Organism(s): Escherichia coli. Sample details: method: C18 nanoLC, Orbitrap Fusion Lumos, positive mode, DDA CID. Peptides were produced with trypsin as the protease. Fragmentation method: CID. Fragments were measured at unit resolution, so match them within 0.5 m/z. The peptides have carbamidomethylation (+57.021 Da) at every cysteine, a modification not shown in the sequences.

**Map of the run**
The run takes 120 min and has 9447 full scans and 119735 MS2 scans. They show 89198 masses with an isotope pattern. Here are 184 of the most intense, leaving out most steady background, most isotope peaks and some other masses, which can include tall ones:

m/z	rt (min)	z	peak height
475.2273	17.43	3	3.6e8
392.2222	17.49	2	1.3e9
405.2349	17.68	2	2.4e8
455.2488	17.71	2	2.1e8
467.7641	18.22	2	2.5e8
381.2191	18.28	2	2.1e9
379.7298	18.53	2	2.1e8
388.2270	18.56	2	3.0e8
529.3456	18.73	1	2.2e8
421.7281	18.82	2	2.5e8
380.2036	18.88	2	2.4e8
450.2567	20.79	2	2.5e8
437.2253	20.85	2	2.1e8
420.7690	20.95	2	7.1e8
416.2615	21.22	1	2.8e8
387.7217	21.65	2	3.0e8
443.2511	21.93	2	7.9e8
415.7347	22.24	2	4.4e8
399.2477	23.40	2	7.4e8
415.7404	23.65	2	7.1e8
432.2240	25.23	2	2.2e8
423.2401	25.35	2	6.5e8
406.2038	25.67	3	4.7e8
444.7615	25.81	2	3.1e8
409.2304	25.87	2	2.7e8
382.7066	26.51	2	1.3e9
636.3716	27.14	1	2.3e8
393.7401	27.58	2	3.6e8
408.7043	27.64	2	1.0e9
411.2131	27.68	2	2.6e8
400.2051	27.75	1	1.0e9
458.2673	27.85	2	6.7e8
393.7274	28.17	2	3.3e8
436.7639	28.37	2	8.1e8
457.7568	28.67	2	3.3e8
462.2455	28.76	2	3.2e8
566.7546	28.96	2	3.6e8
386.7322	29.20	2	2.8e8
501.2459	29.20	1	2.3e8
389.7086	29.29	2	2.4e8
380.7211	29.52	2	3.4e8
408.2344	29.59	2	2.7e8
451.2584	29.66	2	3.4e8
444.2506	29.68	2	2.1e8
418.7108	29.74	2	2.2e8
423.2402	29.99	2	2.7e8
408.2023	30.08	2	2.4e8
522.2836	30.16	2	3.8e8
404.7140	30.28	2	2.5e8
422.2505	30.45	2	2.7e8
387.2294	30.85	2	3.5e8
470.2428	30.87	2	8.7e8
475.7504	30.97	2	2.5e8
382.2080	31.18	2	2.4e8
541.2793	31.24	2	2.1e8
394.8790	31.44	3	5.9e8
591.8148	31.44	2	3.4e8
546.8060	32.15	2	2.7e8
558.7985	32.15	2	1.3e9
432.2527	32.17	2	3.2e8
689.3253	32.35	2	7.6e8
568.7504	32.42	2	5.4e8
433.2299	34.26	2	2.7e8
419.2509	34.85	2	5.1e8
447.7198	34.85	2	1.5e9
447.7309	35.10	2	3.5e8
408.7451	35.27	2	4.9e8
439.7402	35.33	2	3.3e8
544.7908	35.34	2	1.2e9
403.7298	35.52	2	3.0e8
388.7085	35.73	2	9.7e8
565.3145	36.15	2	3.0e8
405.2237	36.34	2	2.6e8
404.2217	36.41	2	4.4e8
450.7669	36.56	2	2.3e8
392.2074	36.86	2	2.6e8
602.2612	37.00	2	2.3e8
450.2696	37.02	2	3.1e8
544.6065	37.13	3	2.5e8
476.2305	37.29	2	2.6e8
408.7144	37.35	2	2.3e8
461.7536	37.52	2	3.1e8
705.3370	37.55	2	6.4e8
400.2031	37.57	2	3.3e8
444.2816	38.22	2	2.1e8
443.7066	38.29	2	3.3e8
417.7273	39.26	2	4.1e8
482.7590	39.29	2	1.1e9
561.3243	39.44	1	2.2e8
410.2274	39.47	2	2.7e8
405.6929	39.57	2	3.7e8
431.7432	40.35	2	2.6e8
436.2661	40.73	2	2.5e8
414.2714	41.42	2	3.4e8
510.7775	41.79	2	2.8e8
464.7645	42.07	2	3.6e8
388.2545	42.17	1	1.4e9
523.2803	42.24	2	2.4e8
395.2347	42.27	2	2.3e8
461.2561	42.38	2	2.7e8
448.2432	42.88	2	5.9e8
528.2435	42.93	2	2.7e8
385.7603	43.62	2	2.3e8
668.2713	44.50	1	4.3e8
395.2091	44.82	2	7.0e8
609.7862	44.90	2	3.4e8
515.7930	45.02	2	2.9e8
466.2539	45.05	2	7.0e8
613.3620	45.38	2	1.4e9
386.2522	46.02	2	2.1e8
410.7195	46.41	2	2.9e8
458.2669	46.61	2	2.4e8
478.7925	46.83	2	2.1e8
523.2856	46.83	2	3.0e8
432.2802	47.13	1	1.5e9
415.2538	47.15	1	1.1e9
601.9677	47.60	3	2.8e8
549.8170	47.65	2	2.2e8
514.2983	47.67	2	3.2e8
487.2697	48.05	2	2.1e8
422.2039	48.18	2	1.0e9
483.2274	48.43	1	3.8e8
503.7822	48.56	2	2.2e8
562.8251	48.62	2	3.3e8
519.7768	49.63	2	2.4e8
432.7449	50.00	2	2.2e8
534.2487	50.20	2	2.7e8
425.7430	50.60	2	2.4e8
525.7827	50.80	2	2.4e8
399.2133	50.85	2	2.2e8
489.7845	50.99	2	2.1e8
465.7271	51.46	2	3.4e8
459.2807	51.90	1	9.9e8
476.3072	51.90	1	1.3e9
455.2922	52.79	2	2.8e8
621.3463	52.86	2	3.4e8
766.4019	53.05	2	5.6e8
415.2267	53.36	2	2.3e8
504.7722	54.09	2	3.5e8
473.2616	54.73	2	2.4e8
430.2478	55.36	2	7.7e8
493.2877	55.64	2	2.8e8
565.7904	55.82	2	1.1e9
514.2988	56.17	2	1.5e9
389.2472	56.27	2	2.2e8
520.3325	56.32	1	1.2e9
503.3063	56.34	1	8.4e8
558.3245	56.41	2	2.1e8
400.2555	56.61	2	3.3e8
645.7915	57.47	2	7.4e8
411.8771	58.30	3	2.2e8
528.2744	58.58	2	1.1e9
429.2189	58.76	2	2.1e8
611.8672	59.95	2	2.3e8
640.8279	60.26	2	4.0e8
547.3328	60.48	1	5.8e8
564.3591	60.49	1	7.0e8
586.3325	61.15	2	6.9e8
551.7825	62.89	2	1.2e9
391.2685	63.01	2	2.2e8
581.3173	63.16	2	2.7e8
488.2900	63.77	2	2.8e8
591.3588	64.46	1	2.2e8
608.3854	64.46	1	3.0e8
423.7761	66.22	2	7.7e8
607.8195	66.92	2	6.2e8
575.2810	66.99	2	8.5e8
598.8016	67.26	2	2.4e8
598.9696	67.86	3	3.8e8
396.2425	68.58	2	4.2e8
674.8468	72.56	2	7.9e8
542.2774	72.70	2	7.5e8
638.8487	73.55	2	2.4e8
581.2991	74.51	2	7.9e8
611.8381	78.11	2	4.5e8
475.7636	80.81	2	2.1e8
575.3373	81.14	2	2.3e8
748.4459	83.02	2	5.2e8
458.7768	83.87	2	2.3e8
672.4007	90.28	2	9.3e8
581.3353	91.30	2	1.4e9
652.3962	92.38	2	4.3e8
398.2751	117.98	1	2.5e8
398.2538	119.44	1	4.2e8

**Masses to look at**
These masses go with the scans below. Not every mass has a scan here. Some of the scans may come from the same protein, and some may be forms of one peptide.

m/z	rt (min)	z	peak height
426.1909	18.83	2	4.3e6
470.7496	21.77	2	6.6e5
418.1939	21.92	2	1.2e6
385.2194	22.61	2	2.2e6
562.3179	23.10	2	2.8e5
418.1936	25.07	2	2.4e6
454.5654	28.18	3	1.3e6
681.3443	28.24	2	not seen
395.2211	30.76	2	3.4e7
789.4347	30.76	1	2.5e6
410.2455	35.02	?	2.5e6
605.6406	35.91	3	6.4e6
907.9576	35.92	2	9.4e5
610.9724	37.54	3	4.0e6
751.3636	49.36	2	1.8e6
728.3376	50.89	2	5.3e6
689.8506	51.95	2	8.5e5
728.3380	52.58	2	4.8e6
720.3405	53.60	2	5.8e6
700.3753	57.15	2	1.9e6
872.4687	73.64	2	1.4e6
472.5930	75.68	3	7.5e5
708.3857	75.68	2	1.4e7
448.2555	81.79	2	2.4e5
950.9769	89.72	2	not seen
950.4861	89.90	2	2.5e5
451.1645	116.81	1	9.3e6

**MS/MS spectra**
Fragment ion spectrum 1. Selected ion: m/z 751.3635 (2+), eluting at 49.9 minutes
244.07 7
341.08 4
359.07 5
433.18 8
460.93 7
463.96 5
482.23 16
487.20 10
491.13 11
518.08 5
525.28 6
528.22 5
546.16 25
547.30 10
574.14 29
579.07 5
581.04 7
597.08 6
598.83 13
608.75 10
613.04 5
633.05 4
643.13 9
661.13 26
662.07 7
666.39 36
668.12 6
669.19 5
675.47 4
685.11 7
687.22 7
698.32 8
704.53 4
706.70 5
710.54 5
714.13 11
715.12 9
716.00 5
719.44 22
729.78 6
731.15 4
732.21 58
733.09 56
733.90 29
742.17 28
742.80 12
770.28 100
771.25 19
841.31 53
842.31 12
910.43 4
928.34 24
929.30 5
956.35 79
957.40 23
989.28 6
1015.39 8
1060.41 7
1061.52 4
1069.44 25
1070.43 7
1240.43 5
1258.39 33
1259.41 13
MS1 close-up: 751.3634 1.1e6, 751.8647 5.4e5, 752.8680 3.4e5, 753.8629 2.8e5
Fragment matches:
244.07,y2
487.20,y5
574.14,y6
770.28,y8
841.31,y9
956.35,y10
1069.44,y11
608.75,y12^2
666.39,y13^2
433.18,b4
546.16,b5
661.13,b6
732.21,b7
928.34,b9
1015.39,b10
1258.39,b13
528.22,b5-H2O
643.13,b6-H2O
714.13,b7-H2O
910.43,b9-H2O
1240.43,b13-H2O
518.08,a5
742.17,precursor-H2O^2
547.30,b5 isotope
662.07,b6 isotope
771.25,y8 isotope
842.31,y9 isotope
929.30,b9 isotope
957.40,y10 isotope
1070.43,y11 isotope
1259.41,b13 isotope
Proposed peptide: GIDM[+15.9949]LDAPVSGGEPK
Confidence: very strong
From: 2-hydroxy-3-oxopropionate reductase (garR, P0ABQ2)

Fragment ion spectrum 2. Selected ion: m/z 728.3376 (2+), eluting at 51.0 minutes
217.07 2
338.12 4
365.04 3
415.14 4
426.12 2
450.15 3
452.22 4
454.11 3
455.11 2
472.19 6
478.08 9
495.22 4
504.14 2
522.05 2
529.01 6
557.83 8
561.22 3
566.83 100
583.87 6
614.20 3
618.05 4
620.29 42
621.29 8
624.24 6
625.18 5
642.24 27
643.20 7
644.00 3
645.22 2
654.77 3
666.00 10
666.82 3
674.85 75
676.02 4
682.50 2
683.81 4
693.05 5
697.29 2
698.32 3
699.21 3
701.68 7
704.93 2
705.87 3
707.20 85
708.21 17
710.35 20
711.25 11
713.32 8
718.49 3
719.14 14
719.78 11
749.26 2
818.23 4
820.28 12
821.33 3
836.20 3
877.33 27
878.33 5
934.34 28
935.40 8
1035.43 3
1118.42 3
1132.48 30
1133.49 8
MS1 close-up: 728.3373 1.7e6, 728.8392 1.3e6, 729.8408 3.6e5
Fragment matches: nothing assigned
Proposed peptide: no reliable match

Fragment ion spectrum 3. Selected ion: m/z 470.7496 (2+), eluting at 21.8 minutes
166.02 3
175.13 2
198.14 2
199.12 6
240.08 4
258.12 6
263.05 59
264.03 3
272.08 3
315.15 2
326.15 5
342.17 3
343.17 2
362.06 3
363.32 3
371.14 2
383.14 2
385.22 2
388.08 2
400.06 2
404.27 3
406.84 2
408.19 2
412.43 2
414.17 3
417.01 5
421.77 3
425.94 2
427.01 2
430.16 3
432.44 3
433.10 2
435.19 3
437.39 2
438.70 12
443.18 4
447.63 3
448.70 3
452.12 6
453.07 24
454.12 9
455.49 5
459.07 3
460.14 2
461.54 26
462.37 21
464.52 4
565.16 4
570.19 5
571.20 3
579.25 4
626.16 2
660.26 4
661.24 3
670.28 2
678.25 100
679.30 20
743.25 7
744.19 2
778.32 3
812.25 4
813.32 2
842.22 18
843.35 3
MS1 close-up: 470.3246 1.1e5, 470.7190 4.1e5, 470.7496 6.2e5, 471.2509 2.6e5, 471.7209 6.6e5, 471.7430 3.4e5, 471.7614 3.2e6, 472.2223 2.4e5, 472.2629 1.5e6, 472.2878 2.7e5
Fragment matches:
166.02,y1
263.05,y2
362.06,y3
433.10,y4
570.19,y5
812.25,y7
371.14,b3
579.25,b5
678.25,b6
660.26,b6-H2O
461.54,precursor-H2O^2
679.30,b6 isotope
813.32,y7 isotope
Proposed peptide: KLEHAVPM[+15.9949]
Confidence: very strong
From: KHG/KDPG aldolase (eda, P0A957)

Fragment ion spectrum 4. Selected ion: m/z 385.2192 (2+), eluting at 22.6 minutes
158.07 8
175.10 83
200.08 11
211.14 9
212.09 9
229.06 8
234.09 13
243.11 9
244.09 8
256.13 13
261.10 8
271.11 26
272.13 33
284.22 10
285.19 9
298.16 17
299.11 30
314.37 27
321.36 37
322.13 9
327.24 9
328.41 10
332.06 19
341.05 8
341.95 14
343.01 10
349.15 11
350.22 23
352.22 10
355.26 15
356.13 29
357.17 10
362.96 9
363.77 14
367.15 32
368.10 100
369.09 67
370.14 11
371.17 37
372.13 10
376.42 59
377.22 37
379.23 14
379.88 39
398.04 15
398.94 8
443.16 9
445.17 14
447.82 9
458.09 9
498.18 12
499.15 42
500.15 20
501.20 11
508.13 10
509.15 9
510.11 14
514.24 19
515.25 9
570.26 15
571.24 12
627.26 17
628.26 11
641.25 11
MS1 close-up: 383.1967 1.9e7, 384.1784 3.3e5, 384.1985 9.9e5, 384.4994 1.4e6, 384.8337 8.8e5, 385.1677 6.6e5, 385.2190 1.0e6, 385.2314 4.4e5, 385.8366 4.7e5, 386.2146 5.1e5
Fragment matches:
175.10,y1
272.13,y2
499.15,y4
570.26,y5
641.25,y6
321.36,y6^2
200.08,b3
271.11,b4
498.18,b6
158.07,y1-NH3
368.10,y3-H2O
376.42,precursor-H2O^2
Proposed peptide: GAAALNPR
Confidence: very strong
From: UPF0178 protein YaiI (yaiI, P0A8D5)

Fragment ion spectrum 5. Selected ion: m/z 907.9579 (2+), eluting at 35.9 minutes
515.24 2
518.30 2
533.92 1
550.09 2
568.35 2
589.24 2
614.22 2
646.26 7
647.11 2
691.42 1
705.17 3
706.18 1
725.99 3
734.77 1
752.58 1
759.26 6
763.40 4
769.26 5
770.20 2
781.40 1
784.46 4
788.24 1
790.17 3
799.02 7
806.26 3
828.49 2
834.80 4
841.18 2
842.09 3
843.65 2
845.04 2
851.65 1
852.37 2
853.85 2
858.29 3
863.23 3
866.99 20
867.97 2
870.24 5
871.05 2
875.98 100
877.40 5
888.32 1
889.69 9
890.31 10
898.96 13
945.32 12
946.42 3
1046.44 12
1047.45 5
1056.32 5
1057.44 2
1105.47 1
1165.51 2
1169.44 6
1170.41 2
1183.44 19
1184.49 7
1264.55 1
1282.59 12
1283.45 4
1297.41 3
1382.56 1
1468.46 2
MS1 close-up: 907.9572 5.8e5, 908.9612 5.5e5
Fragment matches:
646.26,y7
759.26,y8
945.32,y10
1046.44,y11
1183.44,y12
1282.59,y13
763.40,y16^2
799.02,y17^2
769.26,b8
870.24,b9
1056.32,b11
1169.44,b12
1297.41,b14
614.22,b7-H2O
898.96,precursor-H2O^2
647.11,y7 isotope
770.20,b8 isotope
871.05,b9 isotope
946.42,y10 isotope
1047.45,y11 isotope
1057.44,b11 isotope
1170.41,b12 isotope
1184.49,y12 isotope
1283.45,y13 isotope
Proposed peptide: AM[+15.9949]AGSVVHTGEIGAGNVTK
Confidence: very strong
From: 2-hydroxy-3-oxopropionate reductase (garR, P0ABQ2)

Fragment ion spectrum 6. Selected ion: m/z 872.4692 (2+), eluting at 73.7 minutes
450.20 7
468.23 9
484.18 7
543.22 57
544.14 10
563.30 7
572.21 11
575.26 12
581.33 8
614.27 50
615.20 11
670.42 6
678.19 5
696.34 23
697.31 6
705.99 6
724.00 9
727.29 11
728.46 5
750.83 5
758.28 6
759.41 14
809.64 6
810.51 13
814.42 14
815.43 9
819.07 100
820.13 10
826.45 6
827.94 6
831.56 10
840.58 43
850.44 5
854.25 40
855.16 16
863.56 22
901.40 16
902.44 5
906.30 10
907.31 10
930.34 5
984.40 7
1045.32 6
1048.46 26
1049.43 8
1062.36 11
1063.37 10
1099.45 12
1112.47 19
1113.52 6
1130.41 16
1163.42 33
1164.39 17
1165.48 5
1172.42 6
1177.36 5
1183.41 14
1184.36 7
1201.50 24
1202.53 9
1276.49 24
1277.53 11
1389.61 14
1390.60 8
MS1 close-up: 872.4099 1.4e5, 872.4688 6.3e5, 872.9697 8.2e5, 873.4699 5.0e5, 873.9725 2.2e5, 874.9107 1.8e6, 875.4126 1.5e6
Fragment matches:
543.22,y5
614.27,y6
727.29,y7
814.42,y8
901.40,y9
1048.46,y10
1163.42,y11
1276.49,y12
1389.61,y13
468.23,b5
581.33,b6
696.34,b7
930.34,b9
1130.41,b11
1201.50,b12
450.20,b5-H2O
563.30,b6-H2O
678.19,b7-H2O
1112.47,b11-H2O
1183.41,b12-H2O
863.56,precursor-H2O^2
544.14,y5 isotope
615.20,y6 isotope
697.31,b7 isotope
728.46,y7 isotope
815.43,y8 isotope
1049.43,y10 isotope
1113.52,b11-H2O isotope
1164.39,y11 isotope
1184.36,b12-H2O isotope
1202.53,b12 isotope
1277.53,y12 isotope
1390.60,y13 isotope
Proposed peptide: PGTVLIDM[+15.9949]SSIAPLASR
Confidence: very strong
From: 2-hydroxy-3-oxopropionate reductase (garR, P0ABQ2)

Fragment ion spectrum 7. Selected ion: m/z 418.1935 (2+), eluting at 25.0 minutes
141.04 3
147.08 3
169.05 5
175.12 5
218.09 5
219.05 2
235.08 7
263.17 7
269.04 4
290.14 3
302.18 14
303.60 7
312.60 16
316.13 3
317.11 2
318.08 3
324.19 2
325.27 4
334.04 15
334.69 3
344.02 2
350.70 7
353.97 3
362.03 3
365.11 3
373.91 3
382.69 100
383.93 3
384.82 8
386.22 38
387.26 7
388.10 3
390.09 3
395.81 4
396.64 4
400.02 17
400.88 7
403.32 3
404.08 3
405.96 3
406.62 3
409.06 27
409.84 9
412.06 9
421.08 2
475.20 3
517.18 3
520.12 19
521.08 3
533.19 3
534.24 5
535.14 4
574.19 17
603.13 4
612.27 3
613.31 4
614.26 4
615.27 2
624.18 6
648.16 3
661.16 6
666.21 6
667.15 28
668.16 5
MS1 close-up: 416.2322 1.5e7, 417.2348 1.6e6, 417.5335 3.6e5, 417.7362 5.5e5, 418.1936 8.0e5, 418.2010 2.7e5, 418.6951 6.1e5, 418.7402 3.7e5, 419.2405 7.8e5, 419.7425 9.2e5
Fragment matches:
175.12,y1
290.14,y2
421.08,y3
520.12,y4
667.15,y5
334.04,y5^2
382.69,y6^2
169.05,b2
316.13,b3
661.16,b6
141.04,a2
409.06,precursor-H2O^2
521.08,y4 isotope
668.16,y5 isotope
Proposed peptide: APM[+15.9949]VMDR
Confidence: very strong
From: 2-hydroxy-3-oxopropionate reductase (garR, P0ABQ2)

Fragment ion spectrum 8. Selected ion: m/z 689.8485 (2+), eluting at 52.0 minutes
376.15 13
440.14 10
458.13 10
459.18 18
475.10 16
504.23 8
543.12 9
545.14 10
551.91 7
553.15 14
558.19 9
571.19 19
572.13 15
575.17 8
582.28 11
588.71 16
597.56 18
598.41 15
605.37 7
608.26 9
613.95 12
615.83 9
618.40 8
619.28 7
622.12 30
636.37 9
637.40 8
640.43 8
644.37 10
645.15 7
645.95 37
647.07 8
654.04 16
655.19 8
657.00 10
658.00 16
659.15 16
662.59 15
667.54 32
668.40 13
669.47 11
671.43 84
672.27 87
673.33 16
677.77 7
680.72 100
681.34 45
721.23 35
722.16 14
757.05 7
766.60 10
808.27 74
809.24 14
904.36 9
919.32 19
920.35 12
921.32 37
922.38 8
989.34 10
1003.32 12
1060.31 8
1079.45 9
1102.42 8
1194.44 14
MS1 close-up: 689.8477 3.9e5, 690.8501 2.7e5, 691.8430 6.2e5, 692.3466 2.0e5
Fragment matches:
376.15,y4
475.10,y5
622.12,y6
721.23,y7
808.27,y8
921.32,y9
1079.45,y11
1194.44,y12
458.13,b5
571.19,b6
904.36,b9
1003.32,b10
1060.31,b11
440.14,b5-H2O
553.15,b6-H2O
543.12,a6
680.72,precursor-H2O^2
722.16,y7 isotope
809.24,y8 isotope
922.38,y9 isotope
Proposed peptide: AIDGTLSVM[+15.9949]VGGDK
Confidence: very strong
From: 2-hydroxy-3-oxopropionate reductase (garR, P0ABQ2)

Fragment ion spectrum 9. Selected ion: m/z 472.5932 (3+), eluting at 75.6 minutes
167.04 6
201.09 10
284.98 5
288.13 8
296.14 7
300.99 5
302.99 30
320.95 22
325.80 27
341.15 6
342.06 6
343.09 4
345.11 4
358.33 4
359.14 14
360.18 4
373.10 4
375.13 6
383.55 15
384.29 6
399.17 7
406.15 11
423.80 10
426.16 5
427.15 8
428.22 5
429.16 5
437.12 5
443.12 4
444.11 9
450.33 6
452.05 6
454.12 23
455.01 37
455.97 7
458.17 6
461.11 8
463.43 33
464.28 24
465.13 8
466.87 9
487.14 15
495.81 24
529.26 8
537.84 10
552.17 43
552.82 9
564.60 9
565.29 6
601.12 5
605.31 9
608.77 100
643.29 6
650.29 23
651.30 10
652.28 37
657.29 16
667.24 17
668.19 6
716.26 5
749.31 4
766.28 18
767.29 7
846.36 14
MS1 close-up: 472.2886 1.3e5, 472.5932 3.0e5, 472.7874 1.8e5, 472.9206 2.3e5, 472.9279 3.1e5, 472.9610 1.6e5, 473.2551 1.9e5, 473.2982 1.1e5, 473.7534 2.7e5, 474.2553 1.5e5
Fragment matches:
288.13,y2
359.14,y3
487.14,y4
650.29,y5
749.31,y6
537.84,y9^2
667.24,b7
766.28,b8
383.55,b8^2
564.60,b11^2
341.15,y3-H2O
466.87,precursor-H2O^3
360.18,y3 isotope
651.30,y5 isotope
668.19,b7 isotope
767.29,b8 isotope
Proposed peptide: AGVNPDLVYQAIR
Confidence: strong
From: 2-hydroxy-3-oxopropionate reductase (garR, P0ABQ2)

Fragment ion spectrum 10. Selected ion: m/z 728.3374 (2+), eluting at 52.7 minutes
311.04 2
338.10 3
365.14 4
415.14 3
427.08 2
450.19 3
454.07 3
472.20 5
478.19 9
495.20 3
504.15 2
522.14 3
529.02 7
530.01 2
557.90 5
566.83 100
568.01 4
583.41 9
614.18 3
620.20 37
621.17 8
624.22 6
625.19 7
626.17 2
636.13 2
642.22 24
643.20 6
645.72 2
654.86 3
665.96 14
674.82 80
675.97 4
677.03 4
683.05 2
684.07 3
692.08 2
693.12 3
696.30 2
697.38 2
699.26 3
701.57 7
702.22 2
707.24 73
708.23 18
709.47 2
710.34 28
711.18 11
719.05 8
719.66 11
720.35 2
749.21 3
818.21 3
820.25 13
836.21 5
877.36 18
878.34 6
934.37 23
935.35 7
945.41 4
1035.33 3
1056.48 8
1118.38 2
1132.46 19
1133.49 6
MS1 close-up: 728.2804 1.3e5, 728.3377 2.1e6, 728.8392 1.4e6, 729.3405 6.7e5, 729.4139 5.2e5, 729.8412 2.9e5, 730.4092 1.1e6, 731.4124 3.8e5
Fragment matches: nothing assigned
Proposed peptide: unidentified

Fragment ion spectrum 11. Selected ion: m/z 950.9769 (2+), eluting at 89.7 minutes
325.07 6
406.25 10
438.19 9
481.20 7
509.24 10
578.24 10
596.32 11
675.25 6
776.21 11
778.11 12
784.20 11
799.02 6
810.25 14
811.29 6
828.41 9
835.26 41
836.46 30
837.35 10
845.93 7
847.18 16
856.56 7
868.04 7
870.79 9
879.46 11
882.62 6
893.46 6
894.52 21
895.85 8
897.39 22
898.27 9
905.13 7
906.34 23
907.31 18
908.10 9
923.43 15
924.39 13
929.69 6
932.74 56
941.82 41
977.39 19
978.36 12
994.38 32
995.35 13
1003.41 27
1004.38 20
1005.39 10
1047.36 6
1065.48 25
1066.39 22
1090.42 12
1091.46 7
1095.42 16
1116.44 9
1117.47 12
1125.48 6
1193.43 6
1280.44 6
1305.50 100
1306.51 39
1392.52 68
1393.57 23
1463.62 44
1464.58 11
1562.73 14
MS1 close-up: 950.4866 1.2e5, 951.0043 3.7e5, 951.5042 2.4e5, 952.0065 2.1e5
Fragment matches:
406.25,y4
578.24,y6
835.26,y9
977.39,y11
1090.42,y12
893.46,y19^2
811.29,b8
924.39,b9
325.07,b3-NH3
509.24,b5-NH3
1305.50,b14-H2O
1095.42,a12
906.34,y10 or b9-H2O
941.82,precursor-H2O^2
1091.46,y12 isotope
1306.51,b14-H2O isotope
Proposed peptide: N[+0.9840]PEAIADVIAAGAETASTAK
Confidence: very weak
From: 2-hydroxy-3-oxopropionate reductase (garR, P0ABQ2), if the peptide is right

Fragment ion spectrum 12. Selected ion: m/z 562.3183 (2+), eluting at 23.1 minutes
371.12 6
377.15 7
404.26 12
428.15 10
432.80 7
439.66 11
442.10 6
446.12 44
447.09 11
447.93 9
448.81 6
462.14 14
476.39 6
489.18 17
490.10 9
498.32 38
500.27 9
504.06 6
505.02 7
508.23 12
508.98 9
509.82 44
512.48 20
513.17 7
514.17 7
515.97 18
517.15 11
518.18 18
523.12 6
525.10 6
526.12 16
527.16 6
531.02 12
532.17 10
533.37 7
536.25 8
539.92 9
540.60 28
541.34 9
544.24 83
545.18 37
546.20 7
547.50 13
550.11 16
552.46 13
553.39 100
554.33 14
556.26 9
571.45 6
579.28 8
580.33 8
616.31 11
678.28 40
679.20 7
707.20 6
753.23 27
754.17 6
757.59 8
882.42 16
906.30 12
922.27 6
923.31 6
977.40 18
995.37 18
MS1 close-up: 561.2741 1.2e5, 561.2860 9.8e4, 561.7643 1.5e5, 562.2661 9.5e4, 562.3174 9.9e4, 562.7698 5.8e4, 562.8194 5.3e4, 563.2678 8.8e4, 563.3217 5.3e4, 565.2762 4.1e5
Compared with scan 3, the neutral mass is about 183.14 Da heavier. Shared peaks include scan 3's b3, b5 and b6. Moved by the same mass: scan 3's y2 to 446.12 (y4 here), y3 to 545.18 (y5 here), y4 to 616.31 (y6 here), y5 to 753.23 (y7 here), y7 to 995.37 (y9 here).
Fragment matches:
446.12,y4
545.18,y5
616.31,y6
753.23,y7
377.15,y7^2
882.42,y8
995.37,y9
498.32,y9^2
371.12,b3
508.23,b4
579.28,b5
678.28,b6
906.30,b8
977.40,b9
428.15,y4-H2O
489.18,b9^2 or y9-H2O^2
553.39,precursor-H2O^2
447.09,y4 isotope
546.20,y5 isotope
679.20,b6 isotope
754.17,y7 isotope
Proposed peptide: KLEHAVPMAK
Confidence: very strong
From: KHG/KDPG aldolase (eda, P0A957)

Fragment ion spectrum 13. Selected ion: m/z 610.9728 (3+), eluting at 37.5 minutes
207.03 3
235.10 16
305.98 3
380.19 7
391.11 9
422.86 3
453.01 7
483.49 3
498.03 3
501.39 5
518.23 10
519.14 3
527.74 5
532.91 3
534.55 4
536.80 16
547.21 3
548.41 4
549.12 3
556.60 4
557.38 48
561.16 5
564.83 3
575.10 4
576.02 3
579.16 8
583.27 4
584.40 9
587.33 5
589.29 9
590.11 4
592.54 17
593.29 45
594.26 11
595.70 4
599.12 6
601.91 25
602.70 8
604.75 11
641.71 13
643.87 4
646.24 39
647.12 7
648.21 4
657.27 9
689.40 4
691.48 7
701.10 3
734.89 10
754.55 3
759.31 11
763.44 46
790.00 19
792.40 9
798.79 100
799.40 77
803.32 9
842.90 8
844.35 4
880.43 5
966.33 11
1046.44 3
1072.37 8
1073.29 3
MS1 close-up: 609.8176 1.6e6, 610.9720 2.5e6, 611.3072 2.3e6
Against scan 5, the neutral mass is about 16.00 Da heavier. The peaks in common include scan 5's y7, y8, y11, y16^2 and y17^2. Shifted by that mass: that scan's b11 to 1072.37.
Fragment matches:
518.23,y5
589.29,y6
646.24,y7
759.31,y8
1046.44,y11
592.54,y12^2
641.71,y13^2
691.48,y14^2
734.89,y15^2
763.44,y16^2
798.79,y17^2
880.43,y18^2
235.10,b2
305.98,b3
549.12,b6
1072.37,b11
536.80,b11^2
593.29,b12^2
657.27,b14^2
792.40,b17^2
842.90,b18^2
790.00,y17-H2O^2
584.40,b12-H2O^2
207.03,a2
519.14,y5 isotope
590.11,y6 isotope
647.12,y7 isotope
1073.29,b11 isotope
Proposed peptide: AM[+31.9898]AGSVVHTGEIGAGNVTK
Confidence: strong
From: 2-hydroxy-3-oxopropionate reductase (garR, P0ABQ2)

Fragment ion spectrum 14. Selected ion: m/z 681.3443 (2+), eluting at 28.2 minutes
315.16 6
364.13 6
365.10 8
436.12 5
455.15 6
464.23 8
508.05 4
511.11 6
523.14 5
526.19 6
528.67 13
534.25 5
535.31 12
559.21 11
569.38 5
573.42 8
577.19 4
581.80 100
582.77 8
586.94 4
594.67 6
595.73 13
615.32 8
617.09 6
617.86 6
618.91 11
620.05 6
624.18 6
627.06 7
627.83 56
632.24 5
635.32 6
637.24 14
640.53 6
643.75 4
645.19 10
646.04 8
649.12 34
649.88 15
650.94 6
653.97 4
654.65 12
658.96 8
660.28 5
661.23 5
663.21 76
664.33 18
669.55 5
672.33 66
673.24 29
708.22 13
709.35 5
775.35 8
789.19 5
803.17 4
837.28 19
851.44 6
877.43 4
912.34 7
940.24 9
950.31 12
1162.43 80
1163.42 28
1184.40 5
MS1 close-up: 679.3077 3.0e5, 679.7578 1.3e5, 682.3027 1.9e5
Fragment matches:
523.14,y4
637.24,y5
708.22,y6
837.28,y7
950.31,y8
1162.43,y10
581.80,y10^2
672.33,precursor-H2O^2
709.35,y6 isotope
1163.42,y10 isotope
Proposed peptide: AKPDIEANYQGR
Confidence: very strong
From: Outer membrane protein Slp (slp, P37194)

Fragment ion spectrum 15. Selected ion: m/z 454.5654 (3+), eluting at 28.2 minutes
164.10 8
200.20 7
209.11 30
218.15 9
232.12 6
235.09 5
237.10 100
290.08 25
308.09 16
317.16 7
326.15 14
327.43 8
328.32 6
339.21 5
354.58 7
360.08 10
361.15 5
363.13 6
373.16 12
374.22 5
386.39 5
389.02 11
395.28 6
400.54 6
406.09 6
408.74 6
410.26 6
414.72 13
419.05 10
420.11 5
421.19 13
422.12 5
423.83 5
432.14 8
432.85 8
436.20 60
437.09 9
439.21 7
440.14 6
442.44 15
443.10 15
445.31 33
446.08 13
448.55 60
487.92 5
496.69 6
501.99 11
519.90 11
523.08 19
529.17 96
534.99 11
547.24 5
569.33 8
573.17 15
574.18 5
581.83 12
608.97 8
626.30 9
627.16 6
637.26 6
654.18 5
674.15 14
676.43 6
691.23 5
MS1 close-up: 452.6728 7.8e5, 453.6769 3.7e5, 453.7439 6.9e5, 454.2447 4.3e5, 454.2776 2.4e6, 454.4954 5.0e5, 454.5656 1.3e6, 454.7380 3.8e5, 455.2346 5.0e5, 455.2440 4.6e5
Fragment matches:
232.12,y2
360.08,y3
523.08,y4
419.05,y7^2
581.83,y10^2
200.20,b2
501.99,b9^2
448.55,precursor-H2O^3
Proposed peptide: AKPDIEANYQGR
Confidence: very strong
From: Outer membrane protein Slp (slp, P37194)

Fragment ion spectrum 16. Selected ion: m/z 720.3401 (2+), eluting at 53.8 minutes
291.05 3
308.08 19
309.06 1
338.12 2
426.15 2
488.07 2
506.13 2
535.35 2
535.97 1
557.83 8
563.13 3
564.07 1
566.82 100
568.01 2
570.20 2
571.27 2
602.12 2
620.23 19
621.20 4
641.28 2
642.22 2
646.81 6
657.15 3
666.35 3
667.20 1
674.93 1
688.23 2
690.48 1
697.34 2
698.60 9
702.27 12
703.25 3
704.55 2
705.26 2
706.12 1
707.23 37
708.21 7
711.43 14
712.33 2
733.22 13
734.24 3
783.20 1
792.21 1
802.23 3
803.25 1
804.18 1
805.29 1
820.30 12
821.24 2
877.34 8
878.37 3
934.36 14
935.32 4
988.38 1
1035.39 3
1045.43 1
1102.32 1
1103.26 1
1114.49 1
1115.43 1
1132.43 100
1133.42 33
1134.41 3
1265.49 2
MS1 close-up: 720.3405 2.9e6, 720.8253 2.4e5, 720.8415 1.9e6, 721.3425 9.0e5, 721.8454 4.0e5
Fragment matches:
338.12,y2
620.23,y5
707.23,y6
877.34,y8
934.36,y9
1035.39,y10
1132.43,y11
566.82,y11^2
646.81,y12^2
308.08,b2
563.13,b5
733.22,b7
988.38,b10
1265.49,b12
557.83,y11-H2O^2
820.30,y7 or b8
711.43,precursor-H2O^2
564.07,b5 isotope
621.20,y5 isotope
708.21,y6 isotope
734.24,b7 isotope
878.37,y8 isotope
935.32,y9 isotope
1133.42,y11 isotope
Proposed peptide: FCPTGGISPANYR
Confidence: very strong
From: KHG/KDPG aldolase (eda, P0A957)

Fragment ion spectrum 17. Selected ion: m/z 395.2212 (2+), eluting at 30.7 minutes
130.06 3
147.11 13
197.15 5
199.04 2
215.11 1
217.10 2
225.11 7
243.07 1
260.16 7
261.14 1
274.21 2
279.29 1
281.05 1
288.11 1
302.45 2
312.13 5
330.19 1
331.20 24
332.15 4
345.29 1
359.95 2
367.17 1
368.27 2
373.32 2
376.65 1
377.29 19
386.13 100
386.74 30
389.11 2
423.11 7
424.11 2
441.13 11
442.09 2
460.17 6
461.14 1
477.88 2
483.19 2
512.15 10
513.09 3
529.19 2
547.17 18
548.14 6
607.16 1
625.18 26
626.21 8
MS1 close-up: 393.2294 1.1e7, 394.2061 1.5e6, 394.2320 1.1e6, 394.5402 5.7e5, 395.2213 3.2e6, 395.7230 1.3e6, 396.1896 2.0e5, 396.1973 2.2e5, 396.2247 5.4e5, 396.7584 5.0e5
Fragment matches:
147.11,y1
260.16,y2
331.20,y3
460.17,y4
547.17,y5
274.21,y5^2
130.06,y1-NH3
225.11,b2-H2O
312.13,b3-H2O
441.13,b4-H2O
512.15,b5-H2O
625.18,b6-H2O
386.13,precursor-H2O^2
442.09,b4-H2O isotope
461.14,y4 isotope
513.09,b5-H2O isotope
548.14,y5 isotope
626.21,b6-H2O isotope
Proposed peptide: EISEALK
Confidence: very strong
From: 2-hydroxy-3-oxopropionate reductase (garR, P0ABQ2)

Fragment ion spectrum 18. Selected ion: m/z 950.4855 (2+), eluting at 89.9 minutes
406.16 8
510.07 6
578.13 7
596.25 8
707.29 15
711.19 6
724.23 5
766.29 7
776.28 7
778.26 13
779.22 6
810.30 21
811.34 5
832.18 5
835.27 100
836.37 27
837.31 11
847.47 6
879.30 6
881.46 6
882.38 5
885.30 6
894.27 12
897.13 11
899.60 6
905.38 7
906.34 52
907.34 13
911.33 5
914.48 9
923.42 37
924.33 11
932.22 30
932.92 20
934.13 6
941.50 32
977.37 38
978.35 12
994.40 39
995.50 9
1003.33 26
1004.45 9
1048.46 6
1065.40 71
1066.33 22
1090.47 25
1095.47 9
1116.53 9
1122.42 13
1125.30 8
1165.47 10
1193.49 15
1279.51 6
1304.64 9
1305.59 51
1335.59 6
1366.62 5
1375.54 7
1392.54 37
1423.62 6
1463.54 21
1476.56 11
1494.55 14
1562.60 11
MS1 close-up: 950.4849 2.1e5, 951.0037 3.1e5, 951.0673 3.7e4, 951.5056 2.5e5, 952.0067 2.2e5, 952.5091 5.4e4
Fragment matches:
406.16,y4
707.29,y7
778.26,y8
835.27,y9
906.34,y10
977.37,y11
1090.47,y12
1304.64,y14
1375.54,y15
596.25,b6
711.19,b7
810.30,b8
923.42,b9
994.40,b10
1065.40,b11
1122.42,b12
1193.49,b13
1423.62,b15
1494.55,b16
905.38,b9-H2O
1048.46,b11-NH3
1305.59,b14-NH3
1476.56,b16-H2O
1165.47,a13
941.50,precursor-H2O^2
779.22,y8 isotope
811.34,b8 isotope
836.37,y9 isotope
907.34,y10 isotope
924.33,b9 isotope
978.35,y11 isotope
995.50,b10 isotope
1066.33,b11 isotope
Proposed peptide: NPEAIADVIAAGAETASTAK
Confidence: very strong
From: 2-hydroxy-3-oxopropionate reductase (garR, P0ABQ2)

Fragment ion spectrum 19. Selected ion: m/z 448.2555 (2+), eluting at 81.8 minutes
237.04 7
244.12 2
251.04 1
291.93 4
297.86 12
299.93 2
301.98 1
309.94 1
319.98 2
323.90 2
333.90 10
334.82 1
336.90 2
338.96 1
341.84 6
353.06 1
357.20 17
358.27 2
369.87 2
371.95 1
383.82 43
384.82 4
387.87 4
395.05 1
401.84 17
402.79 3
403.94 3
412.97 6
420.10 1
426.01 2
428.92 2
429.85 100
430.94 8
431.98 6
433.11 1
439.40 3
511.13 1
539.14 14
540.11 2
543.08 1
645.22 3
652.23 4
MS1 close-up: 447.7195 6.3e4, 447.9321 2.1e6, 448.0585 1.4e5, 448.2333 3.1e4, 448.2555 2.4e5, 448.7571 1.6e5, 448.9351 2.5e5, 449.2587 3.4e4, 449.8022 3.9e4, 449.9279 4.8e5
Fragment matches:
357.20,y3
539.14,b4
652.23,b5
358.27,y3 isotope
540.11,b4 isotope
Proposed peptide: [-17.0265]-QQLWIPK
Confidence: moderate
From: dTDP-4-dehydrorhamnose 3,5-epimerase (rfbC, P37745), if the peptide is right

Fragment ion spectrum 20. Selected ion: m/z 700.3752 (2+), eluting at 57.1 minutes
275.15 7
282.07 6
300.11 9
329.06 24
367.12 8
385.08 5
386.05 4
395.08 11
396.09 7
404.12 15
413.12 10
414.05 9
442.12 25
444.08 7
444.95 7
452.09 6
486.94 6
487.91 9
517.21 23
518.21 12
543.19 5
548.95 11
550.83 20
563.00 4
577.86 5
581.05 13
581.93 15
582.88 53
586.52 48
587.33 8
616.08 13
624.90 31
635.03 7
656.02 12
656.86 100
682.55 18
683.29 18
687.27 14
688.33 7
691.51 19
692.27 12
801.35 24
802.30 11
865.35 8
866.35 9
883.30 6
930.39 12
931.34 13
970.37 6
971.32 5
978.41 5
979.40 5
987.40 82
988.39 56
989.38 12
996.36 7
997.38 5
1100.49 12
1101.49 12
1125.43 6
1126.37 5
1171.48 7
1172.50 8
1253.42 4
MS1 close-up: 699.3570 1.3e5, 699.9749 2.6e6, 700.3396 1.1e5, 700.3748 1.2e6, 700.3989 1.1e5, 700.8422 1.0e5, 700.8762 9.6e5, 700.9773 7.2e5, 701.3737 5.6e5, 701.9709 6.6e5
Fragment matches:
275.15,y3
404.12,y4
517.21,y5
687.27,y7
801.35,y8
930.39,y9
987.40,y10
1100.49,y11
550.83,y11^2
1171.48,y12
586.52,y12^2
300.11,b3
413.12,b4
883.30,b9
996.36,b10
1125.43,b11
1253.42,b13
970.37,y10-NH3
282.07,b3-H2O
395.08,b4-H2O
452.09,b5-H2O
865.35,b9-H2O
866.35,b9-NH3
978.41,b10-H2O
979.40,b10-NH3
385.08,a4
442.12,a5
691.51,precursor-H2O^2
688.33,y7 isotope
802.30,y8 isotope
971.32,y10-NH3 isotope
988.39,y10 isotope
997.38,b10 isotope
1126.37,b11 isotope
Proposed peptide: EVALGENGIIEGAK
Confidence: very strong
From: 2-hydroxy-3-oxopropionate reductase (garR, P0ABQ2)

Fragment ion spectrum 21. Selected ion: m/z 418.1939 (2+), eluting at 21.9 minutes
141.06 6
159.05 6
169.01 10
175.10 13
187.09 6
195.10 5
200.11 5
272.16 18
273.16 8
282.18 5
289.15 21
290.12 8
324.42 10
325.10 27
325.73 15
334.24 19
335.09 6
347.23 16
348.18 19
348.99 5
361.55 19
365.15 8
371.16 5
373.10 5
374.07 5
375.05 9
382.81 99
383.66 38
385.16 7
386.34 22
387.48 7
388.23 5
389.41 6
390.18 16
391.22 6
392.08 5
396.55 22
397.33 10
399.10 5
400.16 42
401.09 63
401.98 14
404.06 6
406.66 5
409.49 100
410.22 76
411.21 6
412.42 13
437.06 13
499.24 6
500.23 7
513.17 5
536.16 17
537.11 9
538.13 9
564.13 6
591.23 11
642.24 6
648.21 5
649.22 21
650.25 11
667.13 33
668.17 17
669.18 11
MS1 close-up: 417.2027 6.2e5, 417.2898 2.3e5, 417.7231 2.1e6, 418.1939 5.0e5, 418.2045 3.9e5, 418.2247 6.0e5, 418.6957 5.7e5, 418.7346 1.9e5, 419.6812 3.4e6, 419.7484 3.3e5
Same precursor as scan 7, but 3 min earlier. A modification may sit on another residue here, which would move the fragments between the two sites. The peaks in common include that scan's b2, y1, y5, y5^2 and y6^2.
Fragment matches:
175.10,y1
437.06,y3
536.16,y4
667.13,y5
334.24,y5^2
382.81,y6^2
169.01,b2
399.10,b4
649.22,y5-H2O
282.18,b3-H2O
141.06,a2
272.16,a3
409.49,precursor-H2O^2
650.25,y5-H2O isotope
668.17,y5 isotope
Proposed peptide: APMVM[+15.9949]DR
Confidence: very strong
From: 2-hydroxy-3-oxopropionate reductase (garR, P0ABQ2)

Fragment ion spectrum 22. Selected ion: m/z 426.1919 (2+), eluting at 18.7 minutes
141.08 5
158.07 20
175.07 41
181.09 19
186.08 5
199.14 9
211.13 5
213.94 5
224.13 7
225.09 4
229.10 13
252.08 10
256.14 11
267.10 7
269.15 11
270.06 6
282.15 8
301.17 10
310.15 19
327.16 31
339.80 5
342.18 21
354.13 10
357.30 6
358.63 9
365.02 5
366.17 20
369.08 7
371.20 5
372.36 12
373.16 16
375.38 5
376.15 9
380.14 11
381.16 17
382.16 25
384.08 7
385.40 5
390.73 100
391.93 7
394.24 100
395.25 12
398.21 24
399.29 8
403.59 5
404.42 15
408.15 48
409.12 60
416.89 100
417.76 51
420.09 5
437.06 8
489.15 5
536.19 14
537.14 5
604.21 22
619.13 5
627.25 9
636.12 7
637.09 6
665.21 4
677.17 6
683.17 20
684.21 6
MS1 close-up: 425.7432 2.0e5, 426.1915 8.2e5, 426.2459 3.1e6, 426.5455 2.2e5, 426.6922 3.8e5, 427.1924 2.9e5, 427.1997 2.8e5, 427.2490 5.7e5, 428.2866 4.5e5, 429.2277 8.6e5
Against scan 21, the neutral mass is about 16.00 Da heavier. Recurring here: that scan's y1, y3 and y4. Moved by the same mass, divided by the ion's charge: that scan's y5 to 683.17, y5^2 to 342.18, y6^2 to 390.73.
Fragment matches:
175.07,y1
437.06,y3
536.19,y4
683.17,y5
342.18,y5^2
390.73,y6^2
677.17,b6
158.07,y1-NH3
420.09,y3-NH3
665.21,y5-H2O
141.08,a2
416.89,precursor-H2O^2
537.14,y4 isotope
684.21,y5 isotope
Proposed peptide: APM[+15.9949]VM[+15.9949]DR
Confidence: very strong
From: 2-hydroxy-3-oxopropionate reductase (garR, P0ABQ2)

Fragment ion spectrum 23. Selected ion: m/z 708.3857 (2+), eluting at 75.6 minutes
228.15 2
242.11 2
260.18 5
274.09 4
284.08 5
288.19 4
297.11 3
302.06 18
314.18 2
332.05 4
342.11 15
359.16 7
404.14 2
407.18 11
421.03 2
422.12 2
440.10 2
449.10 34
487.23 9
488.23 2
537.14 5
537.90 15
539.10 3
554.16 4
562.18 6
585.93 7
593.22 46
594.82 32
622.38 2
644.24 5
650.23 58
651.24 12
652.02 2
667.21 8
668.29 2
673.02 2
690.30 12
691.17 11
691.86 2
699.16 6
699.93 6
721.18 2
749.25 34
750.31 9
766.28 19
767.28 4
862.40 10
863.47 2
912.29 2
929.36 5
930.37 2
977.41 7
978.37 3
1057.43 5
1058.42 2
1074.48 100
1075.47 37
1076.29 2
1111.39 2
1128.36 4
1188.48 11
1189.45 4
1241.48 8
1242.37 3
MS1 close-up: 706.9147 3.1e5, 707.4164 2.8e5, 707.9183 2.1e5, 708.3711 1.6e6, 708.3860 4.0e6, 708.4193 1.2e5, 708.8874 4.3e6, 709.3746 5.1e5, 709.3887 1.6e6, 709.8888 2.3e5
Same neutral mass as scan 9, in a different charge state and at about the same time. Shared peaks include scan 9's b7, b8, y2, y3, y4, y5, y6 and y9^2.
Fragment matches:
288.19,y2
359.16,y3
487.23,y4
650.23,y5
749.25,y6
862.40,y7
977.41,y8
1074.48,y9
537.90,y9^2
1188.48,y10
594.82,y10^2
644.24,y11^2
228.15,b3
554.16,b6
667.21,b7
766.28,b8
929.36,b9
1128.36,b11
1241.48,b12
537.14,b6-NH3
912.29,b9-NH3
1111.39,b11-NH3
342.11,b4 or y3-NH3
699.16,precursor-H2O^2
488.23,y4 isotope
651.24,y5 isotope
668.29,b7 isotope
750.31,y6 isotope
767.28,b8 isotope
863.47,y7 isotope
930.37,b9 isotope
978.37,y8 isotope
1075.47,y9 isotope
1189.45,y10 isotope
1242.37,b12 isotope
Proposed peptide: AGVNPDLVYQAIR
Confidence: very strong
From: 2-hydroxy-3-oxopropionate reductase (garR, P0ABQ2)

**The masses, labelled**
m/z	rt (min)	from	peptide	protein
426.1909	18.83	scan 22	APM[+15.9949]VM[+15.9949]DR	garR
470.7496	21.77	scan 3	KLEHAVPM[+15.9949]	eda
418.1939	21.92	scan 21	APMVM[+15.9949]DR	garR
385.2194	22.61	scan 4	GAAALNPR	yaiI
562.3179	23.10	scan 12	KLEHAVPMAK	eda
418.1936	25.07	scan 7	APM[+15.9949]VMDR	garR
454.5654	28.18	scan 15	AKPDIEANYQGR	slp
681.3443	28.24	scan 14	AKPDIEANYQGR	slp
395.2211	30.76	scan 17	EISEALK	garR
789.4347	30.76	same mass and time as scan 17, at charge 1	EISEALK	garR
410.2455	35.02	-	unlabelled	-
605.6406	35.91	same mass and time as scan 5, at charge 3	AM[+15.9949]AGSVVHTGEIGAGNVTK	garR
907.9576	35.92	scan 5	AM[+15.9949]AGSVVHTGEIGAGNVTK	garR
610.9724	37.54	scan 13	AM[+31.9898]AGSVVHTGEIGAGNVTK	garR
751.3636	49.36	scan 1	GIDM[+15.9949]LDAPVSGGEPK	garR
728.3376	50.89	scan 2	unlabelled	-
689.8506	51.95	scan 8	AIDGTLSVM[+15.9949]VGGDK	garR
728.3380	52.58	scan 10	unlabelled	-
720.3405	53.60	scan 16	FCPTGGISPANYR	eda
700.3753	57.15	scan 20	EVALGENGIIEGAK	garR
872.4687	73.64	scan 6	PGTVLIDM[+15.9949]SSIAPLASR	garR
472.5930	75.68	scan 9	AGVNPDLVYQAIR	garR
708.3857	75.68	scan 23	AGVNPDLVYQAIR	garR
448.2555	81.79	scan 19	[-17.0265]-QQLWIPK (uncertain)	rfbC, if the peptide is right
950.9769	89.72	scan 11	N[+0.9840]PEAIADVIAAGAETASTAK (only a guess)	garR, if the peptide is right
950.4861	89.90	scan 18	NPEAIADVIAAGAETASTAK	garR
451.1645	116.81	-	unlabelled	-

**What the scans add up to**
- Scans 1, 5, 6, 7, 8, 9, 13, 17, 18, 20, 21, 22 and 23: 9 peptides of 2-hydroxy-3-oxopropionate reductase (garR, P0ABQ2). These scans cover residues 32-51, 72-109, 112-140, 152-170, 194-206 and 219-225 of its 294 residues. Scan 11 may belong here too.
- Scans 3, 12 and 16: 3 peptides of KHG/KDPG aldolase (eda, P0A957). These scans cover residues 25-34 and 158-170 of its 213 residues.